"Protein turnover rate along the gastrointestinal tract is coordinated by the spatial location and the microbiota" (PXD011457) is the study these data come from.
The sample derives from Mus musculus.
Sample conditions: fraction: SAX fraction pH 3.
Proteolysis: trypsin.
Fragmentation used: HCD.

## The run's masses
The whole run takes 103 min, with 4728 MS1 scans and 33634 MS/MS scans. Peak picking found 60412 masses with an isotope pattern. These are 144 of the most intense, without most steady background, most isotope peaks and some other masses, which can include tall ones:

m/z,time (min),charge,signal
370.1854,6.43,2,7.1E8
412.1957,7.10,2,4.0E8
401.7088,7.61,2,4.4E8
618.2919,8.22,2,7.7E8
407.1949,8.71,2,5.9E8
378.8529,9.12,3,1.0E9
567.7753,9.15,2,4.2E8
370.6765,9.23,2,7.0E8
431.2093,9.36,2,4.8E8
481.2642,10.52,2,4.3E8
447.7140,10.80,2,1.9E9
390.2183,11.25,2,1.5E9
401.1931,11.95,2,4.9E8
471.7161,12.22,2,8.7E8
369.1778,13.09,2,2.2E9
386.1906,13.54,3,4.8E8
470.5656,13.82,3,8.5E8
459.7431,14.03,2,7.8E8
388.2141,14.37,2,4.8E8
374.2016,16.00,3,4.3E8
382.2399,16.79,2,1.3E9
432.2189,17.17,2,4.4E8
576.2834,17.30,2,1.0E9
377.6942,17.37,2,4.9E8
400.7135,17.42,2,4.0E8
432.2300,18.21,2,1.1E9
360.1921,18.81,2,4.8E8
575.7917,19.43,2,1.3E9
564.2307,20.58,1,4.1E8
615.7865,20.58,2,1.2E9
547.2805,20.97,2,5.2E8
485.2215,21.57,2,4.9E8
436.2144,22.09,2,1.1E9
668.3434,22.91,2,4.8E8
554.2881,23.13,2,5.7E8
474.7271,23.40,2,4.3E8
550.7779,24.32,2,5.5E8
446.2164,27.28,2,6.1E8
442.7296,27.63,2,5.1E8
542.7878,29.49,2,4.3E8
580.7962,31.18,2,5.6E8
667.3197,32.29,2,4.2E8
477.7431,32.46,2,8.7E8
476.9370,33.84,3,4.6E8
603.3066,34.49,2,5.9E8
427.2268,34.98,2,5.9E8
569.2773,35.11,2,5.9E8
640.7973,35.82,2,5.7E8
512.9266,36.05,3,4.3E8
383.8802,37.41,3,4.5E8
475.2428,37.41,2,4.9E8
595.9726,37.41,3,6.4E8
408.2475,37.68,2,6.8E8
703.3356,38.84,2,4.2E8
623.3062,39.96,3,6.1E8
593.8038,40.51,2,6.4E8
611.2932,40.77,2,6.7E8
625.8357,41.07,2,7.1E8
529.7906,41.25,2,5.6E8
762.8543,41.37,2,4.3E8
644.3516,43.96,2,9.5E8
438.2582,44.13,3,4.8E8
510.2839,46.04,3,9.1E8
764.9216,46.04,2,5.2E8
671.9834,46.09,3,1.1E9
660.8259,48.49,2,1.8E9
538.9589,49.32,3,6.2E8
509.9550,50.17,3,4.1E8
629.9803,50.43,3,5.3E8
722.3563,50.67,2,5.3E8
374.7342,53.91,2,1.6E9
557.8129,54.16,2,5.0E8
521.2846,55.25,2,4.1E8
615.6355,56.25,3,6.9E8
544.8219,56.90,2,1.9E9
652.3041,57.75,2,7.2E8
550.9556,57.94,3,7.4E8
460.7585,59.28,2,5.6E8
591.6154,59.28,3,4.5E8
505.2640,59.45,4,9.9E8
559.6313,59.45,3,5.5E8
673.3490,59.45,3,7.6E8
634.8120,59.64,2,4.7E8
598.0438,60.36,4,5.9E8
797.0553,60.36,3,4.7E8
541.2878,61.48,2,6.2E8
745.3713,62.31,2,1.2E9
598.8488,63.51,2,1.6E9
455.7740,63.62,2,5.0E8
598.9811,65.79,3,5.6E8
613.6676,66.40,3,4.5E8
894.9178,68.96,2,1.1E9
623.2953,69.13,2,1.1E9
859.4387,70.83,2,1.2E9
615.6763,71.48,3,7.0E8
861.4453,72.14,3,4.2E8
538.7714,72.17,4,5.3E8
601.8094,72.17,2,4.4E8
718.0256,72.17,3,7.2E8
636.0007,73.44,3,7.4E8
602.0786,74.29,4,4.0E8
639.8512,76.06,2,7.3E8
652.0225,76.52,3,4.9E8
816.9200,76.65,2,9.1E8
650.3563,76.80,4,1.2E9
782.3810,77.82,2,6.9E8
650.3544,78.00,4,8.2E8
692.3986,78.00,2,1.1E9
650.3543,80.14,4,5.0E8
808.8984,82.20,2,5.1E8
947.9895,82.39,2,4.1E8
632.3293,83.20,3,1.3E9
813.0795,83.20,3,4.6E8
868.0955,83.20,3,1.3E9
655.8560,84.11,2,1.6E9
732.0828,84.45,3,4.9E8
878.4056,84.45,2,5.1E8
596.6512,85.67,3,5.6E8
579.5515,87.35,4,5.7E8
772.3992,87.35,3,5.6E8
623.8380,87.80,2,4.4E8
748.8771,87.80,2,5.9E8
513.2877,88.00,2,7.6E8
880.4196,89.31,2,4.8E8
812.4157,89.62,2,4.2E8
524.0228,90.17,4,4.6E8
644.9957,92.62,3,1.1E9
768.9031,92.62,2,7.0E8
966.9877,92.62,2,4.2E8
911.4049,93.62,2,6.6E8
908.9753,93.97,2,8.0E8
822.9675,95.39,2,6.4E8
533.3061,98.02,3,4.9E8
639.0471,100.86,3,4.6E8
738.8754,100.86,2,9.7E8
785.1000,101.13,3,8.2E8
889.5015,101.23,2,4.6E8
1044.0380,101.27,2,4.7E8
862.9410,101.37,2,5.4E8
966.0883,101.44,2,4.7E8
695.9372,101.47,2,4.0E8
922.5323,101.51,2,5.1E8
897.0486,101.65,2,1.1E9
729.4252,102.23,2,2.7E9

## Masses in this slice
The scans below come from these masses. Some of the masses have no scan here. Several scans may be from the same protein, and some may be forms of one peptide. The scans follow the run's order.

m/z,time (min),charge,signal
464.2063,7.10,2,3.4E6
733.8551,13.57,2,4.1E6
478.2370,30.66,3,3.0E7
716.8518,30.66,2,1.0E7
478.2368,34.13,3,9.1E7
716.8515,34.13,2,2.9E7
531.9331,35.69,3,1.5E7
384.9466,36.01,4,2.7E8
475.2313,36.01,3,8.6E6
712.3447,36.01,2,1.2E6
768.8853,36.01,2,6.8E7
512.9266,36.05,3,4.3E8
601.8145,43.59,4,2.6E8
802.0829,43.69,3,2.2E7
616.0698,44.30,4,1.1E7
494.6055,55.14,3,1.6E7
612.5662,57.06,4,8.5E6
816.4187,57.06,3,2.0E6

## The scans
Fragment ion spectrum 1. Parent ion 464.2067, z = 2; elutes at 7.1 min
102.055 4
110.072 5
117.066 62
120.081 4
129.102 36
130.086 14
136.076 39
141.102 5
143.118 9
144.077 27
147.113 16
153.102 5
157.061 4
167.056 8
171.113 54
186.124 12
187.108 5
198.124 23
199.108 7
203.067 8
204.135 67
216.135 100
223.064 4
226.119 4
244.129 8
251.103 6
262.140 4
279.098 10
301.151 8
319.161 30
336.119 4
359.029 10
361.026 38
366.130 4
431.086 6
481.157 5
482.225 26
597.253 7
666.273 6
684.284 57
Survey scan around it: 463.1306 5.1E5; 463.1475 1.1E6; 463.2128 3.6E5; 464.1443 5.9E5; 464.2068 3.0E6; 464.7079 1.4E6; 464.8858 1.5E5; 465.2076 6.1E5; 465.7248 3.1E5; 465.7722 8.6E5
Fragment assignments: a1+ (117.066) | y1-H2O+ (129.102) | y1-NH3+ (130.086) | Y immonium (136.076) | y1+ (147.113) | y2-H2O+ (186.124) | y2-NH3+ (187.108) | int. SD (203.067) | y2+ (204.135) | a2+ (216.135) | b2-H2O+ (226.119) | b2+ (244.129) | int. DY-CO (251.103) | int. DY (279.098) | y3-H2O+ (301.151) | y3+ (319.161) | int. YDG (336.119) | int. SDY (366.130) | int. SDYD (481.157) | y4+ (482.225) | y5+ (597.253) | y6-H2O+ (666.273) | y6+ (684.284)
Top hit: (+57.02)-SVSDYDGK, moderate
Protein: Protein disulfide-isomerase (P4hb, P09103), if the peptide is right

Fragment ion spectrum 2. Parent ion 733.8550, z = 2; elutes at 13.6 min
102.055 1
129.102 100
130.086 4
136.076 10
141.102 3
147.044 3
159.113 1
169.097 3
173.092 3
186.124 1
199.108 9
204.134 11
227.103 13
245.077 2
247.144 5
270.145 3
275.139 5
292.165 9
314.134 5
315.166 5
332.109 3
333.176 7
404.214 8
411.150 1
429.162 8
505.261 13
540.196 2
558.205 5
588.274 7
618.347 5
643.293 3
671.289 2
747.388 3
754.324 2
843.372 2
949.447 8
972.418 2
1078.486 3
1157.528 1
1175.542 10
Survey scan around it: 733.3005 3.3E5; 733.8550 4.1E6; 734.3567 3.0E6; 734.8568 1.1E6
Fragment assignments: E immonium (102.055) | y1-H2O+ (129.102) | y1-NH3+ (130.086) | Y immonium (136.076) | b2-NH3+ (275.139) | b2+ (292.165) | int. PES (314.134) | y2-H2O+ (315.166) | int. ESD (332.109) | y2+ (333.176) | y3+ (404.214) | int. PESD (429.162) | y4+ (505.261) | int. PESDE (558.205) | y10++ (588.274) | y5+ (618.347) | int. PESDEL (671.289) | y6+ (747.388) | y8+ (949.447) | y9+ (1078.486) | y10-H2O+ (1157.528) | y10+ (1175.542)
Top hit: YKPESDELTAE(+57.02)K, low; YKPESDELTAEK(+57.02), very low
Protein: Protein disulfide-isomerase (P4hb, P09103), if the peptide is right

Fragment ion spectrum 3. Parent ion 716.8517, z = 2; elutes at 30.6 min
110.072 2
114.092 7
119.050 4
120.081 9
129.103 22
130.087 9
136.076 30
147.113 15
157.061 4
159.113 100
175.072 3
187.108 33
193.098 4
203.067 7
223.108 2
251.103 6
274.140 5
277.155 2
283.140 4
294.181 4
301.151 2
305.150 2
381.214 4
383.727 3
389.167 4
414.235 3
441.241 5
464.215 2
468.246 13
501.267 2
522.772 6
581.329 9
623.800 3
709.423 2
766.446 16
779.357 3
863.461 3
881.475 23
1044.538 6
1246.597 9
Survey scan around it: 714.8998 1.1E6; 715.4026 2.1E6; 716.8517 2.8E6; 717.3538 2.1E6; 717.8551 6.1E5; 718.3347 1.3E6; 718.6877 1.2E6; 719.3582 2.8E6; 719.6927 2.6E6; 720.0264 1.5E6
Fragment assignments: F immonium (120.081) | y1-H2O+ (129.103) | y1-NH3+ (130.087) | Y immonium (136.076) | y1+ (147.113) | int. SS-H2O (157.061) | a2+ (159.113) | int. SS (175.072) | b2+ (187.108) | int. SD (203.067) | b3+ (274.140) | y2-NH3+ (277.155) | y2+ (294.181) | int. DGK (301.151) | y3+ (381.214) | y7++ (383.727) | b4+ (389.167) | int. DGKL (414.235) | y8++ (441.241) | int. YDGK (464.215) | y4+ (468.246) | y9++ (522.772) | y5+ (581.329) | y11++ (623.800) | y6+ (709.423) | y7+ (766.446) | y8-H2O+ (863.461) | y8+ (881.475) | y9+ (1044.538) | y11+ (1246.597)
Top hit: SVSDYDGKLSSFK, very high
Protein: Protein disulfide-isomerase (P4hb, P09103)

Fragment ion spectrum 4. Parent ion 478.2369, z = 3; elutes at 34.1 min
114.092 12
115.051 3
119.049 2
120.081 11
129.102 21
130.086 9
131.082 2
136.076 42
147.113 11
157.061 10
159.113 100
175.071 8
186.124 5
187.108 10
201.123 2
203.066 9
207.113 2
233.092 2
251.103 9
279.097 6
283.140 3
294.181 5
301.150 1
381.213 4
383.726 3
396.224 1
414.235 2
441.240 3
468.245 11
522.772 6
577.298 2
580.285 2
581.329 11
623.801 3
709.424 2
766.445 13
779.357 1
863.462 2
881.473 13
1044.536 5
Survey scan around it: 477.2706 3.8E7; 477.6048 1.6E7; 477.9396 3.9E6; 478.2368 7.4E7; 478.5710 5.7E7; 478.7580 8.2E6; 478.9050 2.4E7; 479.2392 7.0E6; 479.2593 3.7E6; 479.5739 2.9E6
Same neutral mass as scan 3, in a different charge state, but 3 min later. The peaks in common include that scan's y6+, y7+, y7++, y8+, y8++, y9+, y9++ and y11++.
Fragment assignments: F immonium (120.081) | y1-H2O+ (129.102) | y1-NH3+ (130.086) | Y immonium (136.076) | y1+ (147.113) | int. SS-H2O (157.061) | a2+ (159.113) | int. SS (175.071) | int. GK (186.124) | b2+ (187.108) | int. LS (201.123) | int. SD (203.066) | int. DY-CO (251.103) | int. DY (279.097) | y2+ (294.181) | int. DGK (301.150) | y3+ (381.213) | y7++ (383.726) | int. DGKL (414.235) | y8++ (441.240) | y4+ (468.245) | y9++ (522.772) | y10++ (580.285) | y5+ (581.329) | y11++ (623.801) | y6+ (709.424) | y7+ (766.445) | y8-H2O+ (863.462) | y8+ (881.473) | y9+ (1044.536)
Top hit: SVSDYDGKLSSFK, very high
Protein: Protein disulfide-isomerase (P4hb, P09103)

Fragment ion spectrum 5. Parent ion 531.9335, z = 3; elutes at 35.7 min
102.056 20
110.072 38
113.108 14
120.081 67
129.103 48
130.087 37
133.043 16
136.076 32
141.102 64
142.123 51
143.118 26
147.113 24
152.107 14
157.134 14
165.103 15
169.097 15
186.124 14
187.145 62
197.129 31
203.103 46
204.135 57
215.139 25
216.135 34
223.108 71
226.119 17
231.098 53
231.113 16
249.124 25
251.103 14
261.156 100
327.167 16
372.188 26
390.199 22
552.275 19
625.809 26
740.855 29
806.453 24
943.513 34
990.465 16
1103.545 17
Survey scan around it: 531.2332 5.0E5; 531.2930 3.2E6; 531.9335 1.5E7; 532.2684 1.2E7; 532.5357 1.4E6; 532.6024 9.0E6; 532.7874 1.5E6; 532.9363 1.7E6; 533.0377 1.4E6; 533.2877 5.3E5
Fragment assignments: E immonium (102.056) | H immonium (110.072) | F immonium (120.081) | y1-H2O+ (129.103) | y1-NH3+ (130.087) | C(cam) immonium (133.043) | y1+ (147.113) | y2-H2O+ (186.124) | a2+ (187.145) | b2-H2O+ (197.129) | int. TE-CO (203.103) | y2+ (204.135) | b2+ (215.139) | int. TE (231.098) | y3-H2O+ (372.188) | y3+ (390.199) | y8++ (552.275) | y9++ (625.809) | y11++ (740.855) | y6+ (806.453) | y7+ (943.513) | y8+ (1103.545)
Top hit: ITEFC(+57.02)HRFLE(+57.02)GK, moderate
Protein: Protein disulfide-isomerase (P4hb, P09103), if the peptide is right

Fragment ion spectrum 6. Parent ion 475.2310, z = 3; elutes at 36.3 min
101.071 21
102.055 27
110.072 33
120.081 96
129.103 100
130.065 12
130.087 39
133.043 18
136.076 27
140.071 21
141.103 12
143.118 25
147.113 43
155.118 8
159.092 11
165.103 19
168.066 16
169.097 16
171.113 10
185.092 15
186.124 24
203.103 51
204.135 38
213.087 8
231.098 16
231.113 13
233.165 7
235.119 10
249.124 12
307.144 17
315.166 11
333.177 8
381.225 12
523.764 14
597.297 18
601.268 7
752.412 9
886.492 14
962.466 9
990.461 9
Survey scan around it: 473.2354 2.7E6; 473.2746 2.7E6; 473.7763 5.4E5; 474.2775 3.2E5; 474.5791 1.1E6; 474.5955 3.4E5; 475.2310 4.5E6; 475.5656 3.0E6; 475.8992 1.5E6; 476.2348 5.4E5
Fragment assignments: E immonium (102.055) | H immonium (110.072) | F immonium (120.081) | y1-H2O+ (129.103) | y1-NH3+ (130.087) | C(cam) immonium (133.043) | y1+ (147.113) | y2-H2O+ (186.124) | a2+ (203.103) | y2+ (204.135) | b2-H2O+ (213.087) | b2+ (231.098) | y3-H2O+ (315.166) | y3+ (333.177) | y8++ (523.764) | y9++ (597.297) | int. FC(+57.02)HR (601.268) | y7+ (886.492)
Top hit: TEFC(+57.02)HRFLEGK, very high
Protein: Protein disulfide-isomerase (P4hb, P09103)

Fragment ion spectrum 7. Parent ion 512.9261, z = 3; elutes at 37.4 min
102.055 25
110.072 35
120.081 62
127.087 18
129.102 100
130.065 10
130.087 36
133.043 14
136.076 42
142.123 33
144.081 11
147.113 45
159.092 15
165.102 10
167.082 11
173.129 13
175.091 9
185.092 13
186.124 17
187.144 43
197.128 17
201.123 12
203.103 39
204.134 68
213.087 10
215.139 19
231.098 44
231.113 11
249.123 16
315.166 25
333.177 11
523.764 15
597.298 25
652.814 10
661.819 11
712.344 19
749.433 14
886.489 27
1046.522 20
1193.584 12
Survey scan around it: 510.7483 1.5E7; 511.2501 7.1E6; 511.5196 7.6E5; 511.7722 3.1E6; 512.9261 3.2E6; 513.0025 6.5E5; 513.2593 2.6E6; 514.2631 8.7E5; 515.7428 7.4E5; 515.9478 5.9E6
Relative to scan 6, this peptide measures about 113.09 Da heavier. The two peak together, so the shorter may have broken off the longer in the ion source. Recurring here: scan 6's y1+, y2+, y3+, y7+, y8++ and y9++.
Fragment assignments: E immonium (102.055) | H immonium (110.072) | F immonium (120.081) | y1-H2O+ (129.102) | y1-NH3+ (130.087) | C(cam) immonium (133.043) | y1+ (147.113) | y2-H2O+ (186.124) | a2+ (187.144) | b2-H2O+ (197.128) | int. TE-CO (203.103) | y2+ (204.134) | int. TE-H2O (213.087) | b2+ (215.139) | int. TE (231.098) | y3-H2O+ (315.166) | y3+ (333.177) | y8++ (523.764) | y9++ (597.298) | y10-H2O++ (652.814) | y10++ (661.819) | y11++ (712.344) | y6+ (749.433) | y7+ (886.489) | y8+ (1046.522) | y9+ (1193.584)
Top hit: ITEFC(+57.02)HRFLEGK, very high
Protein: Protein disulfide-isomerase (P4hb, P09103)

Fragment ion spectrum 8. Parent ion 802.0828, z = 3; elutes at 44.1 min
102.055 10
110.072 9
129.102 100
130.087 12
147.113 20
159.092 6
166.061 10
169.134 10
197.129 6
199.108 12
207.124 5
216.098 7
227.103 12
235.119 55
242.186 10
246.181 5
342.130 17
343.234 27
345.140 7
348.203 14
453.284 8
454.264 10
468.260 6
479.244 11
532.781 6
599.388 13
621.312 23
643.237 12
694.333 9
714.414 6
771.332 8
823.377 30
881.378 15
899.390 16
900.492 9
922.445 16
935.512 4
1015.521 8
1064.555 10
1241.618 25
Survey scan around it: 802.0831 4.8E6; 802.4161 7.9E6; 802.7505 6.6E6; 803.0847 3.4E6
Fragment assignments: E immonium (102.055) | H immonium (110.072) | y1-H2O+ (129.102) | y1-NH3+ (130.087) | y1+ (147.113) | W immonium (159.092) | b2+ (242.186) | y2+ (246.181) | int. PED (342.130) | y3+ (343.234) | int. SQE (345.140) | int. PHL (348.203) | y4-H2O+ (453.284) | y4-NH3+ (454.264) | b8++ (468.260) | int. PHLM (479.244) | b9++ (532.781) | y5+ (599.388) | y10++ (621.312) | int. PEDWD (643.237) | int. PHLMSQ (694.333) | y6+ (714.414) | int. PEDWDK (771.332) | y7+ (900.492) | b8+ (935.512) | y8+ (1015.521) | b9+ (1064.555) | y10+ (1241.618)
Top hit: IKPHLMSQEVPEDWDKQPVK, very high
Protein: Protein disulfide-isomerase (P4hb, P09103)

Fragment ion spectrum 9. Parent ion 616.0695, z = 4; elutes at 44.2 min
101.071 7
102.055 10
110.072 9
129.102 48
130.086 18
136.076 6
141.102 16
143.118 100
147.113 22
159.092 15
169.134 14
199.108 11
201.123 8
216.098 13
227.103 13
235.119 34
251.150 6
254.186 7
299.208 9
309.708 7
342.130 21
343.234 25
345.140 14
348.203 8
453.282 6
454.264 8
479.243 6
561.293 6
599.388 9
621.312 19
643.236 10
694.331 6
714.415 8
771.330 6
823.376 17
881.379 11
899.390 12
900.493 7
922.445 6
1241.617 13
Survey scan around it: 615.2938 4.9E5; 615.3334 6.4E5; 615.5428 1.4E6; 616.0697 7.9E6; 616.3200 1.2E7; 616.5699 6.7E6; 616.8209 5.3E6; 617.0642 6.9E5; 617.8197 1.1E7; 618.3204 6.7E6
Fragment assignments: Q immonium (101.071) | E immonium (102.055) | H immonium (110.072) | y1-H2O+ (129.102) | y1-NH3+ (130.086) | b2-H2O++ (141.102) | a1+ (143.118) | y1+ (147.113) | W immonium (159.092) | int. PE-CO (199.108) | int. SQ (216.098) | int. PE (227.103) | int. PH (235.119) | int. HL (251.150) | b2+ (299.208) | int. PED (342.130) | y3+ (343.234) | int. SQE (345.140) | int. PHL (348.203) | y4-H2O+ (453.282) | y4-NH3+ (454.264) | int. PHLM (479.243) | b9++ (561.293) | y5+ (599.388) | y10++ (621.312) | int. PEDWD (643.236) | int. PHLMSQ (694.331) | y6+ (714.415) | int. PEDWDK (771.330) | y7+ (900.493) | y10+ (1241.617)
Top hit: (+57.02)-IKPHLMSQEVPEDWDKQPVK, very low; IK(+57.02)PHLMSQEVPEDWDKQPVK, very low
Protein: Protein disulfide-isomerase (P4hb, P09103), if the peptide is right

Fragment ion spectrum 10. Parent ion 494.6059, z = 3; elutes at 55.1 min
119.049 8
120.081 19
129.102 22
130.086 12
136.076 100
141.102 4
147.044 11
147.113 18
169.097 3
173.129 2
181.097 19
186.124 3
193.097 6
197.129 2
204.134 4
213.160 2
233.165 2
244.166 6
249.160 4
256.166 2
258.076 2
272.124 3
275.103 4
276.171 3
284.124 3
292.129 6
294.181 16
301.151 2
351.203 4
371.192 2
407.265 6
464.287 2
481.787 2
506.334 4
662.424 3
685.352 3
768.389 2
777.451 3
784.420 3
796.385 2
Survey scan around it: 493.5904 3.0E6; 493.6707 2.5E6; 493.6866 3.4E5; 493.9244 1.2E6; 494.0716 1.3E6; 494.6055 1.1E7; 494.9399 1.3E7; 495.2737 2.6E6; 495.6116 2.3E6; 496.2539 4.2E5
Fragment assignments: F immonium (120.081) | y1-H2O+ (129.102) | y1-NH3+ (130.086) | Y immonium (136.076) | y1+ (147.113) | y3++ (204.134) | int. VL (213.160) | int. GVV (256.166) | int. DGV (272.124) | b2-NH3+ (275.103) | y2-H2O+ (276.171) | b2+ (292.129) | y2+ (294.181) | int. DK(+57.02) (301.151) | int. DGVV (371.192) | y3+ (407.265) | y8++ (481.787) | y4+ (506.334) | y6+ (662.424) | y7+ (777.451)
Top hit: YQLDK(+57.02)DGVVLFK, moderate
Protein: Protein disulfide-isomerase (P4hb, P09103), if the peptide is right

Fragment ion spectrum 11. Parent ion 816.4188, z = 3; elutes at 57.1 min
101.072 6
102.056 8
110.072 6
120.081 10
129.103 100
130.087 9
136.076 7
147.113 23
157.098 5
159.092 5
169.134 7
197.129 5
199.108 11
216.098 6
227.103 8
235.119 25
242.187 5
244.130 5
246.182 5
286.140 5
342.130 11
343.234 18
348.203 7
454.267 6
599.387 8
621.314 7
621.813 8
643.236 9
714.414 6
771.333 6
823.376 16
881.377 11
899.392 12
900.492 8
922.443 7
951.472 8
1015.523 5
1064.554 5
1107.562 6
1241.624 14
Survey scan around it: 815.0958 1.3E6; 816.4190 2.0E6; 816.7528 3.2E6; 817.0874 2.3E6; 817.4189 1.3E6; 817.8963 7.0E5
Against scan 8, the neutral mass is about 43.01 Da heavier. Recurring here: that scan's y2+, y3+, y5+, y6+, y7+, y8+, y10+ and y10++. Moved by the same mass: that scan's b9+ to 1107.562.
Fragment assignments: Q immonium (101.072) | E immonium (102.056) | H immonium (110.072) | a1+ (129.103) | y1-NH3+ (130.087) | y1+ (147.113) | b1+ (157.098) | W immonium (159.092) | int. VP-CO (169.134) | int. VP (197.129) | int. PE-CO (199.108) | int. SQ (216.098) | int. PE (227.103) | int. PH (235.119) | int. DK (244.130) | y2+ (246.182) | int. PED (342.130) | y3+ (343.234) | int. PHL (348.203) | y4-NH3+ (454.267) | y5+ (599.387) | y10++ (621.314) | y10++ iso1 (621.813) | int. PEDWD (643.236) | y6+ (714.414) | int. PEDWDK (771.333) | y7+ (900.492) | y8+ (1015.523) | b9+ (1107.562) | y10+ (1241.624)
Top hit: (+43.01)-IKPHLMSQEVPEDWDKQPVK, low
Protein: Protein disulfide-isomerase (P4hb, P09103), if the peptide is right

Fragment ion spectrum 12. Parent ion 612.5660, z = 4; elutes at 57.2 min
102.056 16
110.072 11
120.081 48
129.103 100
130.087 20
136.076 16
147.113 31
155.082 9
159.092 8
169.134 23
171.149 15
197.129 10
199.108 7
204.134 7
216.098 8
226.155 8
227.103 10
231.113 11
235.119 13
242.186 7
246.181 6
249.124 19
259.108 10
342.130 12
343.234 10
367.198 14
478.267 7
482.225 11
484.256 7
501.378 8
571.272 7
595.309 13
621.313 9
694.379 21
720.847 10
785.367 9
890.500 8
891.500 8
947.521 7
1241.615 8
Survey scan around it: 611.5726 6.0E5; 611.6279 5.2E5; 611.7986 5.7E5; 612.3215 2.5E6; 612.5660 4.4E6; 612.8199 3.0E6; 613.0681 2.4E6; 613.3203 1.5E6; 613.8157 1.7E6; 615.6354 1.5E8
Fragment assignments: none
Top hit: unassigned

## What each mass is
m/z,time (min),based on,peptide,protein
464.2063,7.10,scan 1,(+57.02)-SVSDYDGK (uncertain),"P4hb, if the peptide is right"
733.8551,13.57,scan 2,YKPESDELTAE(+57.02)K (only a guess),"P4hb, if the peptide is right"
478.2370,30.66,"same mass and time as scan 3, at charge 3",SVSDYDGKLSSFK,P4hb
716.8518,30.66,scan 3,SVSDYDGKLSSFK,P4hb
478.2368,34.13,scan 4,SVSDYDGKLSSFK,P4hb
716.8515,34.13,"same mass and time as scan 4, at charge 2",SVSDYDGKLSSFK,P4hb
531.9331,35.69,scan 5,ITEFC(+57.02)HRFLE(+57.02)GK (uncertain),"P4hb, if the peptide is right"
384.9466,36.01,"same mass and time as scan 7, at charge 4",ITEFC(+57.02)HRFLEGK,P4hb
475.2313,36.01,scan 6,TEFC(+57.02)HRFLEGK,P4hb
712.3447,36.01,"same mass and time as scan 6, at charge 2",TEFC(+57.02)HRFLEGK,P4hb
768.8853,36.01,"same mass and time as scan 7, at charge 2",ITEFC(+57.02)HRFLEGK,P4hb
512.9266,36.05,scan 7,ITEFC(+57.02)HRFLEGK,P4hb
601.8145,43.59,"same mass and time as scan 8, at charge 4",IKPHLMSQEVPEDWDKQPVK,P4hb
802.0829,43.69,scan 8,IKPHLMSQEVPEDWDKQPVK,P4hb
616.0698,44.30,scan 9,(+57.02)-IKPHLMSQEVPEDWDKQPVK (only a guess),"P4hb, if the peptide is right"
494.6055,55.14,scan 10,YQLDK(+57.02)DGVVLFK (uncertain),"P4hb, if the peptide is right"
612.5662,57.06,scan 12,unknown,-
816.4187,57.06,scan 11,(+43.01)-IKPHLMSQEVPEDWDKQPVK (uncertain),"P4hb, if the peptide is right"

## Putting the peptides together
- Scans 3, 4, 6, 7 and 8: 4 peptides of Protein disulfide-isomerase (P4hb, P09103). These scans cover residues 266-278 and 341-372 of its 509 residues. Scans 1, 2, 5, 9, 10 and 11 may belong here too.